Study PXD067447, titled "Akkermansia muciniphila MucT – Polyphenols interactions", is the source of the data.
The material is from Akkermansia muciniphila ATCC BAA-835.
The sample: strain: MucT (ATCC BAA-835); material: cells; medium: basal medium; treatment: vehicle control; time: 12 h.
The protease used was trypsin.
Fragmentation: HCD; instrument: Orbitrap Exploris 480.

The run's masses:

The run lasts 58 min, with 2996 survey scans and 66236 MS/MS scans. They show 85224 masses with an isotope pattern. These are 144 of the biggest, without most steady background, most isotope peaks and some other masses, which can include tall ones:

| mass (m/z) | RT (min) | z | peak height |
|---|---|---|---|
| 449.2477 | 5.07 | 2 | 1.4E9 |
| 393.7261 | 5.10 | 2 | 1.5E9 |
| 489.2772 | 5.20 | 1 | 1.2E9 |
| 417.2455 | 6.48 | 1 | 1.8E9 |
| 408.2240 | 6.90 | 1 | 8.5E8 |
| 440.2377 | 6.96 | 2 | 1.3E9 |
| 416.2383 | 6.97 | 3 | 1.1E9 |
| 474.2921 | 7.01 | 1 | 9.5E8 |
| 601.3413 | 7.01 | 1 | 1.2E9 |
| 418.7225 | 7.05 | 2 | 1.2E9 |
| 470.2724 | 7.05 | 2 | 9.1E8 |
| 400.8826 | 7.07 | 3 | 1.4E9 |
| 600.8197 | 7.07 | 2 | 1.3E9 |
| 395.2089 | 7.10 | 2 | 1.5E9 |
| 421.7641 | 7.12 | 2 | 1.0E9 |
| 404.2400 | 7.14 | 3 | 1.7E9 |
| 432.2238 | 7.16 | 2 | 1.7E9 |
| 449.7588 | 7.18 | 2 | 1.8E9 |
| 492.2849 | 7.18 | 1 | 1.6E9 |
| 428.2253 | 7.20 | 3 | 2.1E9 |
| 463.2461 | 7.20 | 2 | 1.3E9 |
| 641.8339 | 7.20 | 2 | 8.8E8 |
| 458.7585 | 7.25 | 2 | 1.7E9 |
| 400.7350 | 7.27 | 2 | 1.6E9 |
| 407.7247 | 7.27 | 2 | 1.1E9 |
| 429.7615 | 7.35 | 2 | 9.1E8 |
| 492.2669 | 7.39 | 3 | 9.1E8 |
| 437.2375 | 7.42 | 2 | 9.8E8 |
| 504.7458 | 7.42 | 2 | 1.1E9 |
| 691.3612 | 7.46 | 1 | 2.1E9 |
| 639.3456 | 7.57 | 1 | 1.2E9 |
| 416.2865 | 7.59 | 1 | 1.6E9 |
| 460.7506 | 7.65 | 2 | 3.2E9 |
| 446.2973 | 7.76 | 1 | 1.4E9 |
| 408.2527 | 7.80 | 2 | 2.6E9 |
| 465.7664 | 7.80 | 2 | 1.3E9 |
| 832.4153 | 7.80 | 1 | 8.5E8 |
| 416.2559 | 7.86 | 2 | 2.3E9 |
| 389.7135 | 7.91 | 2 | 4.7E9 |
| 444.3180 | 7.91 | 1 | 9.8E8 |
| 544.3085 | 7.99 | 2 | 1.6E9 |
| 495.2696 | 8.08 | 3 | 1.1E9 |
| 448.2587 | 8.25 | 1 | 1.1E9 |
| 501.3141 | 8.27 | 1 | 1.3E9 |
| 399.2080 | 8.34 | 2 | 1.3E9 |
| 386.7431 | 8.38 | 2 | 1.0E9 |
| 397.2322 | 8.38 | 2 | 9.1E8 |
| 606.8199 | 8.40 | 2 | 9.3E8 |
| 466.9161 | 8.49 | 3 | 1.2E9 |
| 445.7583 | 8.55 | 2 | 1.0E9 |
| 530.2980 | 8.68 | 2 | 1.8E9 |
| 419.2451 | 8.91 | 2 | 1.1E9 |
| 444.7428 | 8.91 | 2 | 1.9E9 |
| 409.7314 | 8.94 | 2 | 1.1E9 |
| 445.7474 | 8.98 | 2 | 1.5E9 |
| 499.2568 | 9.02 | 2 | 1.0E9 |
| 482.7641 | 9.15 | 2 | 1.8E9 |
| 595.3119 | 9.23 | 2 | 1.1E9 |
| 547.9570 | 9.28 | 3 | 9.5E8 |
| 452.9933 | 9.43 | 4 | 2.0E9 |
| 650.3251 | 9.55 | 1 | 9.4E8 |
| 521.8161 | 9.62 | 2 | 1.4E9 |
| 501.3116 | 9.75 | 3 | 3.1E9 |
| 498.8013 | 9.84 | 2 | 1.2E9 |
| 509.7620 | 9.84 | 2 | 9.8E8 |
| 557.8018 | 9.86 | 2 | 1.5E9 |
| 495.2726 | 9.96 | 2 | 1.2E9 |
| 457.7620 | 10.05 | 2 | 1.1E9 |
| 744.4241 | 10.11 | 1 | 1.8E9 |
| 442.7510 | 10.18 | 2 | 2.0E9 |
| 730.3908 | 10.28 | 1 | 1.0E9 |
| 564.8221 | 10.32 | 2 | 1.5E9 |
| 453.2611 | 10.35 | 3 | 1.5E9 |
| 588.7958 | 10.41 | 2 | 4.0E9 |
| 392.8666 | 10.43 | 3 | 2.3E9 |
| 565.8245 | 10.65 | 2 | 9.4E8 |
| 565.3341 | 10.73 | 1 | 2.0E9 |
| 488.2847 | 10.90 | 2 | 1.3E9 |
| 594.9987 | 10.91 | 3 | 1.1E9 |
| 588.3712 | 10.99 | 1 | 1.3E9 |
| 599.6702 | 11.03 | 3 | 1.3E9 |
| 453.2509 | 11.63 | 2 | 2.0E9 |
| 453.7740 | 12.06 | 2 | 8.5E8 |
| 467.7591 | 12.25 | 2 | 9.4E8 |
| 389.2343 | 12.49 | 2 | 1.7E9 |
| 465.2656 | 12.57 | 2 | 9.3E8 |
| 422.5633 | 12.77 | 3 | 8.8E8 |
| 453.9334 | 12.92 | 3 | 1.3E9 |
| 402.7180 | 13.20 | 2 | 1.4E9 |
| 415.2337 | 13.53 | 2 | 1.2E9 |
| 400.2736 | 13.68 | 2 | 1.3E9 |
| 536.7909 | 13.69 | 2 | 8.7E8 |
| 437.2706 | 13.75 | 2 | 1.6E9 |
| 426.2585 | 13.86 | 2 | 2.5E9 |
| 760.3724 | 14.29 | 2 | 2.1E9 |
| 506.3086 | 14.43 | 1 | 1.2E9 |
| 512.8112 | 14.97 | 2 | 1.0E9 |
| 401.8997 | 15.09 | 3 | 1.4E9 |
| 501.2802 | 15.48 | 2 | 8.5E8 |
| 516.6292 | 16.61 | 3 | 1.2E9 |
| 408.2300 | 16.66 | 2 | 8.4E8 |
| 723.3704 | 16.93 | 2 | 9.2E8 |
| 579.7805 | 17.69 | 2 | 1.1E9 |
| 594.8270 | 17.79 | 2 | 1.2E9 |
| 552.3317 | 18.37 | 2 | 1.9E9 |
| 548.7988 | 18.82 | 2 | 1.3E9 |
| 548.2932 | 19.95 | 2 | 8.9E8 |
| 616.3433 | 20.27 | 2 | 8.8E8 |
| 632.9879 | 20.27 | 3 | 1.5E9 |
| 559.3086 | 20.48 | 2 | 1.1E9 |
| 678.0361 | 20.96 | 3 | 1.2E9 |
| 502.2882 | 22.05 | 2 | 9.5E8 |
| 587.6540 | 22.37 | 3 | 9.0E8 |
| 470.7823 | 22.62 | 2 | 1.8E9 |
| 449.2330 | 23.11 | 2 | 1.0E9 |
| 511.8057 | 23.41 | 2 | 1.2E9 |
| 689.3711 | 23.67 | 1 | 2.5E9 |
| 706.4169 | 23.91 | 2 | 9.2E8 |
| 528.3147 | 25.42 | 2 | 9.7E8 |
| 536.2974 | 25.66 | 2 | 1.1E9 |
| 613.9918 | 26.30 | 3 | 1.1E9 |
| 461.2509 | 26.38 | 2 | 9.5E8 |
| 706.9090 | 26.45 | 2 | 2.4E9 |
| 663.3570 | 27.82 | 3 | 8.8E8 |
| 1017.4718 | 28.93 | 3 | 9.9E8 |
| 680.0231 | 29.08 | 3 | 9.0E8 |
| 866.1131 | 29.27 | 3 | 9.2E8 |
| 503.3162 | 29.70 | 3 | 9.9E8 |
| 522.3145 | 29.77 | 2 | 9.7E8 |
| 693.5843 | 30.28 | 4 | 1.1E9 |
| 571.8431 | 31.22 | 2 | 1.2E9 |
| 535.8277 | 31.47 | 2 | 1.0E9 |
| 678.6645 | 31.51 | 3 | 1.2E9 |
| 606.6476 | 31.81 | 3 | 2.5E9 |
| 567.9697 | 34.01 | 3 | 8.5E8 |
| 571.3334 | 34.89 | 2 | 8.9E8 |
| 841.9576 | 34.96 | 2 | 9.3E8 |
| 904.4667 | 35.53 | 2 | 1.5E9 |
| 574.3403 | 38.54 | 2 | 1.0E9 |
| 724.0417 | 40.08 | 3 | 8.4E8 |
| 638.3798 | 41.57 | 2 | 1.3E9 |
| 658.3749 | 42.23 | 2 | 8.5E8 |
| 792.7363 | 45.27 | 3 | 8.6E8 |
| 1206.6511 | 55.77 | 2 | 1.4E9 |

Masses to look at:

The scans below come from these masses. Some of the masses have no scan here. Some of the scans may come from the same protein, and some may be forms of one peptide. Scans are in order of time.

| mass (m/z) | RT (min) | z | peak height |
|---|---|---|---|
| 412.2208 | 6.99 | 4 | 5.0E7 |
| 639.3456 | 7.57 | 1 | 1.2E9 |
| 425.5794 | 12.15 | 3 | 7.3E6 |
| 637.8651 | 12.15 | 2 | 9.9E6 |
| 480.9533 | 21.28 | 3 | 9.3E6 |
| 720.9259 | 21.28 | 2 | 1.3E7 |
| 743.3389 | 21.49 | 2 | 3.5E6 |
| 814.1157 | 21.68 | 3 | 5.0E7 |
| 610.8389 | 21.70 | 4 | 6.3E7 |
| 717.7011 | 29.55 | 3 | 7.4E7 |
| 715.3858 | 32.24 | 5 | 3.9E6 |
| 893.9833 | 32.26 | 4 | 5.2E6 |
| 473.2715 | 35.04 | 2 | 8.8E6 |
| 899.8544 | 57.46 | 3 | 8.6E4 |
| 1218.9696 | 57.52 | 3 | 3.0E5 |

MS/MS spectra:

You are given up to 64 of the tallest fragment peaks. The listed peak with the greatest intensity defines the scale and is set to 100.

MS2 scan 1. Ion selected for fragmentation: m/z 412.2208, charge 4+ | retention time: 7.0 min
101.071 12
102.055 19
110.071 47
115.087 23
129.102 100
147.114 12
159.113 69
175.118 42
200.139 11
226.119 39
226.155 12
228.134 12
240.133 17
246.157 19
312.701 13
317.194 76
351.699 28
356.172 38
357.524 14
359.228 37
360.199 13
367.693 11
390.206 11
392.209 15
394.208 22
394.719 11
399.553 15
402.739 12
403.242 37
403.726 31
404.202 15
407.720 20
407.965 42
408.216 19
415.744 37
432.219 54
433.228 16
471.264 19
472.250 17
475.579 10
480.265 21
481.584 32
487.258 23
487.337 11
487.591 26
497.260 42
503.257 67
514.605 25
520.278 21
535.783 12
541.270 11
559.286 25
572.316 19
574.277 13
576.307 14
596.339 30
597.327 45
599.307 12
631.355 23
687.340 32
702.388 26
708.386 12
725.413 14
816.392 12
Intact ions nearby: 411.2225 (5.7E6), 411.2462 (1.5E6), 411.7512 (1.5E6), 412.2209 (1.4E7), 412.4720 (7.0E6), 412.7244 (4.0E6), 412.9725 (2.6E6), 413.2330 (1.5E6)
Leading candidate: SVRESQEKAKADAAR
How sure: 99%
Other candidates: nothing close
Source protein: Sodium ion-translocating decarboxylase, beta subunit (Amuc_0204, B2UM99)
Peak identities:
101.071: Imm-Q
102.055: Imm-E
159.113: a2+
175.118: y1+
200.139: int KA
246.157: y2+
317.194: y3+
351.699: y7++
392.209: y11+++
407.720: prec-H2O++++
407.965: prec-NH3++++
408.216: prec-NH3++++ isotope
415.744: y8++
432.219: y4+
471.264: y9-H2O++
472.250: b4+
480.265: y9++
487.258: y13+++
487.591: y13+++ isotope
503.257: y5+
520.278: y14+++
535.783: y10-NH3++
541.270: b5-H2O+
559.286: b5+
572.316: b10++
599.307: b11-NH3++
631.355: y6+
687.340: b6+
702.388: y7+
816.392: b7+

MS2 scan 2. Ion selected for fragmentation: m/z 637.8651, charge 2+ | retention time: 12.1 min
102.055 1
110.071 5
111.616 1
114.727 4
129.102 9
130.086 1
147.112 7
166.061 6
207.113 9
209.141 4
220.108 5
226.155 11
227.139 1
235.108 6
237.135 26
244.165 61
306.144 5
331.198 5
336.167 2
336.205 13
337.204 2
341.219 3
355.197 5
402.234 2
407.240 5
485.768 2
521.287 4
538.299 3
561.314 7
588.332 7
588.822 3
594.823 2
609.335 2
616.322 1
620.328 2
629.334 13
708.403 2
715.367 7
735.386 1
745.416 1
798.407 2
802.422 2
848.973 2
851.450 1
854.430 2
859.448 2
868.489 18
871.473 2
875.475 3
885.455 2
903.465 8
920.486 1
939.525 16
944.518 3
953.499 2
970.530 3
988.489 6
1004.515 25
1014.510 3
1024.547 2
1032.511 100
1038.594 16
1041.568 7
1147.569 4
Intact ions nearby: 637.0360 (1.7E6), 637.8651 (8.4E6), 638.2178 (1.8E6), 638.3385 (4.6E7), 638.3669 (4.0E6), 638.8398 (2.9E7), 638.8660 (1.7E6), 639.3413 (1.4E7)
Leading candidate: VHVAPLQQAPSK
How sure: 80%
Other candidates: VHVAPLQQASPK, probability 15%
Source protein: Sodium ion-translocating decarboxylase, beta subunit (Amuc_0204, B2UM99), if the peptide is right
Peak identities (top candidate):
110.071: Imm-H
129.102: y1-H2O+
130.086: y1-NH3+
147.112: y1+
209.141: a2+
237.135: b2+
331.198: y3+
336.205: b3+
402.234: y4+
407.240: b4+
538.299: int PLQQA
588.332: y11++
868.489: y8+
939.525: y9+
1024.547: b10-NH3+
1038.594: y10+
Likely interfering peptide: SFAVRPSGTEPK (2+), giving b2+ 235.108, y2+ 244.165, b3+ 306.144, b5+ 561.314, y7+ 715.367, b8+ 802.422, b9+ 903.465, y9+ 970.530, b10+ 1032.511, y10+ 1041.568

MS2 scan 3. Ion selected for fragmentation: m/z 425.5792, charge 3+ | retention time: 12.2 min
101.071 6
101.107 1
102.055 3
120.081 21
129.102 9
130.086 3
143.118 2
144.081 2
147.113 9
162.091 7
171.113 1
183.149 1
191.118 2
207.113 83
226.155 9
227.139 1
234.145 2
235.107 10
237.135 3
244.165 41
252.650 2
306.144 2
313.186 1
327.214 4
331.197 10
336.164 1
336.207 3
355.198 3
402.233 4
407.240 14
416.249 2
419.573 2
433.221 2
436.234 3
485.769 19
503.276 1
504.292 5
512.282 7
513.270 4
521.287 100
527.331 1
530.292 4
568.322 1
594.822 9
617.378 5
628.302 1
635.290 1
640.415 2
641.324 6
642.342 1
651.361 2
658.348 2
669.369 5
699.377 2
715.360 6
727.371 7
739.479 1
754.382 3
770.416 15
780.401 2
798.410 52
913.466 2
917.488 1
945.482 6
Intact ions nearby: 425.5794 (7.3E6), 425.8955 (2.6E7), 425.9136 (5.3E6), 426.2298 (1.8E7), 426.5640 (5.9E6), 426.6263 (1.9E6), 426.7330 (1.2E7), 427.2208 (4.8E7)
Leading candidate: VHVAPLQQAPSK
How sure: 99%
Other candidates: nothing close
Source protein: Sodium ion-translocating decarboxylase, beta subunit (Amuc_0204, B2UM99)
Peak identities:
101.071: Imm-Q
101.107: Imm-K
129.102: y1-H2O+
130.086: y1-NH3+
147.113: y1+
234.145: y2+
237.135: b2+
252.650: b5++
313.186: y3-H2O+
331.197: y3+
402.233: y4+
407.240: b4+
419.573: prec-H2O+++
504.292: b5+
512.282: y5-H2O+
513.270: y5-NH3+
530.292: y5+
617.378: b6+
641.324: y6-NH3+
658.348: y6+

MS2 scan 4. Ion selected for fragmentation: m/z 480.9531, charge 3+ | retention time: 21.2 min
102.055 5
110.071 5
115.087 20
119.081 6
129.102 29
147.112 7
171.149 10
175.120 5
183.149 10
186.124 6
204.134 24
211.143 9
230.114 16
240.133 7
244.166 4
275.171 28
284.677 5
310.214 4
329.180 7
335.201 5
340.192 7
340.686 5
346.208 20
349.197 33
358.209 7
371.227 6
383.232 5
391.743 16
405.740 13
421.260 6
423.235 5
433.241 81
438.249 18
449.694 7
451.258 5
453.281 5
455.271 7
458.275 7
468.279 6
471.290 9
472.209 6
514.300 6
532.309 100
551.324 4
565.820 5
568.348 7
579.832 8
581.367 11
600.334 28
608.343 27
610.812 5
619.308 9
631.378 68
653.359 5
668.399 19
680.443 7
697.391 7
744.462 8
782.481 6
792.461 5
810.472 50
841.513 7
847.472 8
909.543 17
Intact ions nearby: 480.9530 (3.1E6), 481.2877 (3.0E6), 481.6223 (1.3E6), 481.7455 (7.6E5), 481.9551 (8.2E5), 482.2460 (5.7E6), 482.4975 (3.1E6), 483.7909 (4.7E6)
Leading candidate: TQKLEPLVVSAAGK
How sure: 99%
Other candidates: nothing close
Source protein: Sodium ion-translocating decarboxylase, beta subunit (Amuc_0204, B2UM99)
Peak identities:
102.055: Imm-E
129.102: y1-H2O+
147.112: y1+
183.149: int PL-CO
186.124: y2-H2O+
204.134: y2+
211.143: int PL
230.114: b2+
275.171: y3+
310.214: int PLV
329.180: y4-NH3+
340.686: b6-NH3++
346.208: y4+
349.197: b6++
358.209: b3+
371.227: int KLE
405.740: b7++
421.260: y9++
433.241: y5+
453.281: b4-H2O+
455.271: b8++
468.279: int KLEP
471.290: b4+
514.300: y6-H2O+
532.309: y6+
600.334: b5+
631.378: y7+
697.391: b6+
744.462: y8+
782.481: a7+
792.461: b7-H2O+
810.472: b7+
841.513: y9+
909.543: b8+

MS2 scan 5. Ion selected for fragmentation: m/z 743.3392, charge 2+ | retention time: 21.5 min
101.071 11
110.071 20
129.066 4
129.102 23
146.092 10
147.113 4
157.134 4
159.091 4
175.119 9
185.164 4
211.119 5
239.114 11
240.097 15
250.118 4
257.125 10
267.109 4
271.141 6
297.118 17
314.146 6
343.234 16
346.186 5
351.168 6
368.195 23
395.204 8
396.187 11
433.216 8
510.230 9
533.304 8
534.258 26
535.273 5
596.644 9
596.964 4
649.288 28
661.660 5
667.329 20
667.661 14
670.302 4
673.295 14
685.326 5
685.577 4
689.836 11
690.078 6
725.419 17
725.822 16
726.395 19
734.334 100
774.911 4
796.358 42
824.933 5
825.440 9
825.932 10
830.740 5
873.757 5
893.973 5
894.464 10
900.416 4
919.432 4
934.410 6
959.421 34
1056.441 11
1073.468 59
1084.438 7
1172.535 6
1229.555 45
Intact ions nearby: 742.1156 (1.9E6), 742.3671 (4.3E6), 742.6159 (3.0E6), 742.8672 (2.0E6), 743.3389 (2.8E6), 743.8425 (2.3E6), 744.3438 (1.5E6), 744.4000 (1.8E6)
Leading candidate: QQGVNYFDTSGNR
How sure: 99%
Other candidates: nothing close
Source protein: Sodium ion-translocating decarboxylase, beta subunit (Amuc_0204, B2UM99)
Peak identities:
101.071: a1+
175.119: y1+
239.114: b2-H2O+
240.097: b2-NH3+
257.125: b2+
271.141: int GVN
297.118: b3-NH3+
314.146: b3+
346.186: y3+
395.204: b4-H2O+
396.187: b4-NH3+
433.216: y4+
510.230: b5-NH3+
534.258: y5+
649.288: y6+
670.302: y12-H2O++
673.295: b6-NH3+
734.334: prec-H2O++
796.358: y7+
934.410: b8-H2O+
959.421: y8+
1056.441: y9-NH3+
1073.468: y9+
1172.535: y10+
1229.555: y11+

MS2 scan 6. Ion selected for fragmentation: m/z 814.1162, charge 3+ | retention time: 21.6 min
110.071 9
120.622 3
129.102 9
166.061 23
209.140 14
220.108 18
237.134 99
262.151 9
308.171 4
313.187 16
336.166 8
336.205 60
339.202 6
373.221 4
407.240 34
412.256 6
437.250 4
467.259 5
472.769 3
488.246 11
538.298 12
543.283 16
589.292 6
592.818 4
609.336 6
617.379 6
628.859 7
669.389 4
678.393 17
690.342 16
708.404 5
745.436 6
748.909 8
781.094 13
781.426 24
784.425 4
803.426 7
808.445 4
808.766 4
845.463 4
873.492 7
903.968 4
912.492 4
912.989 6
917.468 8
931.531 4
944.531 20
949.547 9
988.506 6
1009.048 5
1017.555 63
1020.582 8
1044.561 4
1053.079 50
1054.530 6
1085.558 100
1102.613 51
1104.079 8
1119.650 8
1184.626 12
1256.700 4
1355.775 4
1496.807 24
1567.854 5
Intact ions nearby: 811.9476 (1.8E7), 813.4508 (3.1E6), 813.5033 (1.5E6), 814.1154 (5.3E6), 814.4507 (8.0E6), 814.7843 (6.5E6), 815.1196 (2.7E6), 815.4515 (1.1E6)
Against scan 3, the neutral mass is about 1165.61 Da heavier. The peaks in common include that scan's b2+, b4+ and b6+. Moved by the same mass: scan 3's y3+ to 1496.807 (y14+ here), y4+ to 1567.854 (y15+ here).
Leading candidate: VHVAPLQQAPSKVPANLTTPESR
How sure: 99%
Other candidates: nothing close
Source protein: Sodium ion-translocating decarboxylase, beta subunit (Amuc_0204, B2UM99)
Peak identities:
110.071: Imm-H
209.140: a2+
237.134: b2+
262.151: y2+
308.171: int HVA
313.187: int PSK
336.205: b3+
339.202: int PLQ
373.221: b7++
407.240: b4+
412.256: int PSKV
437.250: b8++
467.259: int PLQQ
472.769: b9++
488.246: y4+
538.298: int PLQQA
543.283: y10++
589.292: y5+
592.818: y11++
617.379: b6+
628.859: b12++
669.389: b13-H2O++
678.393: b13++
690.342: y6+
745.436: b7+
748.909: y14++
781.094: y22+++
781.426: y22+++ isotope
784.425: y15++
803.426: y7+
808.445: prec-NH3+++
873.492: b8+
903.968: y17-NH3++
912.492: y17++
912.989: y17++ isotope
917.468: y8+
944.531: b9+
988.506: y9+
1009.048: y19-NH3++
1017.555: y19++
1044.561: y20-NH3++
1053.079: y20++
1085.558: y10+
1102.613: y21++
1184.626: y11+
1256.700: b12+
1355.775: b13+
1496.807: y14+
1567.854: y15+

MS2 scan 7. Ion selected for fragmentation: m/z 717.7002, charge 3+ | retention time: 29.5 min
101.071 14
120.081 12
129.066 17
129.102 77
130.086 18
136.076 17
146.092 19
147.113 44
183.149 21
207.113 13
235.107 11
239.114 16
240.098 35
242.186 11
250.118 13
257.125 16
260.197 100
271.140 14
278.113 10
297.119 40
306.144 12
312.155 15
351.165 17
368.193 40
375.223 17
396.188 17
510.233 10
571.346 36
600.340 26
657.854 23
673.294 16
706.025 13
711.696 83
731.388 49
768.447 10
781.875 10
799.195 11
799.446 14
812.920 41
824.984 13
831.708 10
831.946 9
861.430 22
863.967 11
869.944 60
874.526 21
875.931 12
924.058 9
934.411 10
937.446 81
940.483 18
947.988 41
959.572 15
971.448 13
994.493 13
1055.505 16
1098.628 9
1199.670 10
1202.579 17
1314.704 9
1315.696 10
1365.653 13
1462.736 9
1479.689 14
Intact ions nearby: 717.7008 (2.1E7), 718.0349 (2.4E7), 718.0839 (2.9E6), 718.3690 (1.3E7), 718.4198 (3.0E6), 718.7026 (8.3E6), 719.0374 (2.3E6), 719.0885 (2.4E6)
Against scan 5, the neutral mass is about 665.41 Da heavier. Recurring here: scan 5's b2+. Shifted by that mass: that scan's y4+ to 1098.628 (y10+ here), y5+ to 1199.670 (y11+ here), y6+ to 1314.704 (y12+ here).
Leading candidate: QQGVNYFDTSGNRIPVDLK
How sure: 99%
Other candidates: nothing close
Source protein: Sodium ion-translocating decarboxylase, beta subunit (Amuc_0204, B2UM99)
Peak identities:
101.071: a1+
120.081: Imm-F
129.102: y1-H2O+
130.086: y1-NH3+
136.076: Imm-Y
147.113: y1+
239.114: b2-H2O+
240.098: b2-NH3+
242.186: y2-H2O+
250.118: int NY-CO
257.125: b2+
260.197: y2+
271.140: int GVN
278.113: int NY
297.119: b3-NH3+
312.155: int PVD
375.223: y3+
396.188: b4-NH3+
510.233: b5-NH3+
571.346: y5+
600.340: y11++
657.854: y12++
673.294: b6-NH3+
711.696: prec-H2O+++
731.388: y13++
781.875: b14-H2O++
812.920: y14++
861.430: y15-NH3++
869.944: y15++
934.411: b8-H2O+
937.446: b17-H2O++
947.988: y17++
1098.628: y10+
1199.670: y11+
1314.704: y12+
1315.696: y12+ isotope

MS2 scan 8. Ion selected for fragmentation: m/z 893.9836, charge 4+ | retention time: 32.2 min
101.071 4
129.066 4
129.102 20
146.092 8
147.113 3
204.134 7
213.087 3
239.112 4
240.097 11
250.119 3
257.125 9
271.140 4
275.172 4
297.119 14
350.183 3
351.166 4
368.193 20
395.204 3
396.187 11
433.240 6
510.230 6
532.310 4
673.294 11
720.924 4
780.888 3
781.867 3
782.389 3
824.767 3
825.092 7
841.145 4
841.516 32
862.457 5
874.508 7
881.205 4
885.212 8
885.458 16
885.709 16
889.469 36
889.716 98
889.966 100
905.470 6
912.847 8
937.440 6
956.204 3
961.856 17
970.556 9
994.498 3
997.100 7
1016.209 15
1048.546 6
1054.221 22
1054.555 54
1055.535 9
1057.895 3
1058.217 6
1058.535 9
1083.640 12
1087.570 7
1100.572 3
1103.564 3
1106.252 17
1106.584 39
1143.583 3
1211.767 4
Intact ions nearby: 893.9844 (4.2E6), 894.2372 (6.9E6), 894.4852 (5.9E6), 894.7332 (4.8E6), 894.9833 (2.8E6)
Compared with scan 4, this peptide measures about 2132.07 Da heavier. Shared peaks include that scan's y1+, y2+, y3+, y5+, y6+ and y9+.
Leading candidate: QQGVNYFDTSGNRIPVDLKTQKLEPLVVSAAGK
How sure: 99%
Other candidates: nothing close
Source protein: Sodium ion-translocating decarboxylase, beta subunit (Amuc_0204, B2UM99)
Peak identities:
101.071: a1+
129.066: int AG
129.102: y1-H2O+
147.113: y1+
204.134: y2+
239.112: b2-H2O+
240.097: b2-NH3+
257.125: b2+
271.140: int GVN
275.172: y3+
297.119: b3-NH3+
395.204: b4-H2O+
396.187: b4-NH3+
433.240: y5+
510.230: b5-NH3+
532.310: y6+
673.294: b6-NH3+
720.924: y14++
781.867: b14-H2O++
841.516: y9+
874.508: y25+++
912.847: y26+++
937.440: b17-H2O++
970.556: y10+
1058.535: b19-NH3++
1083.640: y11+

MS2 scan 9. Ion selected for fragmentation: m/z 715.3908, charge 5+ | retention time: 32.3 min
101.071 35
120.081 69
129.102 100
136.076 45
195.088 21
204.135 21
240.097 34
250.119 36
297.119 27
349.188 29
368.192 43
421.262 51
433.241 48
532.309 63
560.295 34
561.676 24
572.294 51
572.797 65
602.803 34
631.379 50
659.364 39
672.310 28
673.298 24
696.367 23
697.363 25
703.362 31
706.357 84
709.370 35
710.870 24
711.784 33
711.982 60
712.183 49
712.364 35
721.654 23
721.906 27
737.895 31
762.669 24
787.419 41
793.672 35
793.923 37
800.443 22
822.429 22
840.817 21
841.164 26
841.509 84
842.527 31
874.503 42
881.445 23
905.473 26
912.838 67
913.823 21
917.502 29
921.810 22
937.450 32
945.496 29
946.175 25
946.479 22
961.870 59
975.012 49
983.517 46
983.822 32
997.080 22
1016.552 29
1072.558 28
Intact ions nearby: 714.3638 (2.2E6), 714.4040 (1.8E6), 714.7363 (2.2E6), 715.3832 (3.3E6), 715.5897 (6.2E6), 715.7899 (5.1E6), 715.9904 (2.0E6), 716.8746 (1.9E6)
The same neutral mass as scan 8, at another charge and at about the same time. Shared peaks include scan 8's y2+, y5+, y6+, y9+, y25+++ and y26+++.
Leading candidate: QQGVNYFDTSGNRIPVDLKTQKLEPLVVSAAGK
How sure: 90%
Other candidates: nothing close
Source protein: Sodium ion-translocating decarboxylase, beta subunit (Amuc_0204, B2UM99)
Peak identities:
101.071: a1+
120.081: Imm-F
129.102: y1-H2O+
136.076: Imm-Y
204.135: y2+
240.097: b2-NH3+
297.119: b3-NH3+
421.262: y9++
433.241: y5+
532.309: y6+
631.379: y7+
672.310: b6-H2O+
673.298: b6-NH3+
711.784: prec-H2O^5
711.982: prec-NH3^5
712.183: prec-NH3^5 isotope
840.817: y24+++
841.509: y9+
874.503: y25+++
912.838: y26+++
937.450: b17-H2O++
961.870: y27+++
997.080: y19++

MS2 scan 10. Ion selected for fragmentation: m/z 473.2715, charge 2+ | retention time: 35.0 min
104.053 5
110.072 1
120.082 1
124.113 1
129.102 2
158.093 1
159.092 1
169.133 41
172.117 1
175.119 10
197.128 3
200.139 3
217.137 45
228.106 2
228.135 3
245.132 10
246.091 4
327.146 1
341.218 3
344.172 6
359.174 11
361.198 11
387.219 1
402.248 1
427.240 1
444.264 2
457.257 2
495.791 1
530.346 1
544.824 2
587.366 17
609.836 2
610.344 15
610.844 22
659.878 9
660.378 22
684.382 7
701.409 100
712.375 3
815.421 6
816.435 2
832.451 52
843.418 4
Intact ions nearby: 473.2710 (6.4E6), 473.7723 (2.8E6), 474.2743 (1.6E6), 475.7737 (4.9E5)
Leading candidate: IMNLIWR
How sure: 75%
Other candidates: LMNLIWR, probability 20%
Source protein: Sodium ion-translocating decarboxylase, beta subunit (Amuc_0204, B2UM99)
Peak identities (top candidate):
104.053: Imm-M
158.093: y1-NH3+
159.092: Imm-W
175.119: y1+
200.139: int NL-CO
217.137: a2+
228.135: int NL
245.132: b2+
246.091: int MN
341.218: int NLI
344.172: y2-NH3+
359.174: b3+
361.198: y2+
457.257: y3-NH3+
587.366: y4+
684.382: y5-NH3+
701.409: y5+
815.421: y6-NH3+
832.451: y6+

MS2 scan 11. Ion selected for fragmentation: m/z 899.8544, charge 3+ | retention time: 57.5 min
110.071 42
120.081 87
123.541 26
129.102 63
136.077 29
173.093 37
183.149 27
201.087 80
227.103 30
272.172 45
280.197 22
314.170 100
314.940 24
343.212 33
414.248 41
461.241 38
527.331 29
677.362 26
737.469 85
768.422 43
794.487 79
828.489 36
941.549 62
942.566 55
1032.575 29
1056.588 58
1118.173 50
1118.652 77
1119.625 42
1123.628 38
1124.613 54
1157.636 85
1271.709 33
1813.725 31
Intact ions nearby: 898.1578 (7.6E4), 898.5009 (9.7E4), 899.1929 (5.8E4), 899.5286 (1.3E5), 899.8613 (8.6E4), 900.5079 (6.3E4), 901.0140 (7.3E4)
Leading candidate: AEIFPPIIFLGVGALTDFGPLLAAPR with an M+2 precursor
How sure: 99%
Other candidates: nothing close
Source protein: Sodium ion-translocating decarboxylase, beta subunit (Amuc_0204, B2UM99)
Peak identities:
120.081: Imm-F
173.093: a2+
201.087: b2+
272.172: y2+
314.170: b3+
343.212: y3+
414.248: y4+
461.241: b4+
527.331: y5+
737.469: y7+
768.422: b7+
794.487: y8+
941.549: y9+
1056.588: y10+
1157.636: y11+

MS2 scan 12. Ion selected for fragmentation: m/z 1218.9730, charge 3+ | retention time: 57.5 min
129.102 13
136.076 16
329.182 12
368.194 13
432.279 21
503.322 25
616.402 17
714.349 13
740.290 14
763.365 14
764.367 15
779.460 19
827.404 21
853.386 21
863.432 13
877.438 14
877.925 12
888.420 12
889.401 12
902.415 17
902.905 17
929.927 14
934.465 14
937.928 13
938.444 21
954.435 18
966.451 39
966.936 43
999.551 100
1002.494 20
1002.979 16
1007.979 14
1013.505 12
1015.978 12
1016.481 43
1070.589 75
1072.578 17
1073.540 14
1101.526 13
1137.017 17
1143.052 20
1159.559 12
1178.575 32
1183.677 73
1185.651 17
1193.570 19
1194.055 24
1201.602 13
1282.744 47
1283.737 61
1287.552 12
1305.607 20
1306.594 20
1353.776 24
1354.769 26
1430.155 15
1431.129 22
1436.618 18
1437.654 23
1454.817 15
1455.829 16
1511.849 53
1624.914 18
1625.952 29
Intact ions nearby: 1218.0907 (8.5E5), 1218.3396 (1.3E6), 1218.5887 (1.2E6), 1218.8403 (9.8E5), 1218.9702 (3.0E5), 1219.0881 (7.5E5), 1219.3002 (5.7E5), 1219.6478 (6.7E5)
Leading candidate: YDPSNYLLMHAMGPNVAGVIGTAVIAGYYIATLAK
How sure: 90%
Other candidates: nothing close
Source protein: Sodium ion-translocating decarboxylase, beta subunit (Amuc_0204, B2UM99)
Peak identities:
129.102: y1-H2O+
136.076: Imm-Y
329.182: int GTAV
368.194: int GPNV
432.279: y4+
503.322: y5+
616.402: y6+
740.290: b6+
779.460: y7+
853.386: b7+
902.415: b16++
937.928: b17++
966.451: b8+
999.551: y9+
1015.978: b19++
1070.589: y10+
1143.052: b22-NH3++
1178.575: b23-NH3++
1183.677: y11+
1282.744: y12+
1283.737: y12+ isotope
1305.607: b11+
1353.776: y13+
1354.769: y13+ isotope
1436.618: b12+
1454.817: y14+
1455.829: y14+ isotope
1511.849: y15+
1624.914: y16+

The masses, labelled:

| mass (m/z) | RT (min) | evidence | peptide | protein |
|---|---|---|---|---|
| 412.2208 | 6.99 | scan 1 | SVRESQEKAKADAAR | Sodium ion-translocating decarboxylase, beta subunit (B2UM99) |
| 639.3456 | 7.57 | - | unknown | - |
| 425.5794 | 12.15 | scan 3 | VHVAPLQQAPSK | Sodium ion-translocating decarboxylase, beta subunit (B2UM99) |
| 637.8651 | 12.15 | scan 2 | VHVAPLQQAPSK (uncertain) | Sodium ion-translocating decarboxylase, beta subunit (B2UM99), if the peptide is right |
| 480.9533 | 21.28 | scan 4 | TQKLEPLVVSAAGK | Sodium ion-translocating decarboxylase, beta subunit (B2UM99) |
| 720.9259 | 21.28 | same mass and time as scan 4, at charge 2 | TQKLEPLVVSAAGK | Sodium ion-translocating decarboxylase, beta subunit (B2UM99) |
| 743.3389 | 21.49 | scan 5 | QQGVNYFDTSGNR | Sodium ion-translocating decarboxylase, beta subunit (B2UM99) |
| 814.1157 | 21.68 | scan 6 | VHVAPLQQAPSKVPANLTTPESR | Sodium ion-translocating decarboxylase, beta subunit (B2UM99) |
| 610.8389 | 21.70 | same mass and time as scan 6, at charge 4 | VHVAPLQQAPSKVPANLTTPESR | Sodium ion-translocating decarboxylase, beta subunit (B2UM99) |
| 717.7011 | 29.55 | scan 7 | QQGVNYFDTSGNRIPVDLK | Sodium ion-translocating decarboxylase, beta subunit (B2UM99) |
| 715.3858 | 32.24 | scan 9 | QQGVNYFDTSGNRIPVDLKTQKLEPLVVSAAGK | Sodium ion-translocating decarboxylase, beta subunit (B2UM99) |
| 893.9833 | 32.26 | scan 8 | QQGVNYFDTSGNRIPVDLKTQKLEPLVVSAAGK | Sodium ion-translocating decarboxylase, beta subunit (B2UM99) |
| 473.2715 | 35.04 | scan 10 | IMNLIWR (I or L uncertain) | Sodium ion-translocating decarboxylase, beta subunit (B2UM99) |
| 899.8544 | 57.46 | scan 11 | AEIFPPIIFLGVGALTDFGPLLAAPR with an M+2 precursor | Sodium ion-translocating decarboxylase, beta subunit (B2UM99) |
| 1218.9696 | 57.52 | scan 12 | YDPSNYLLMHAMGPNVAGVIGTAVIAGYYIATLAK | Sodium ion-translocating decarboxylase, beta subunit (B2UM99) |

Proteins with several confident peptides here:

- Scans 1, 3, 4, 5, 6, 7, 8, 9, 10, 11 and 12: 10 peptides of Sodium ion-translocating decarboxylase, beta subunit (Amuc_0204, B2UM99). These scans cover residues 95-117, 143-157, 198-230, 260-285, 484-490 and 520-554 of its 554 residues. Scan 2 may belong here too.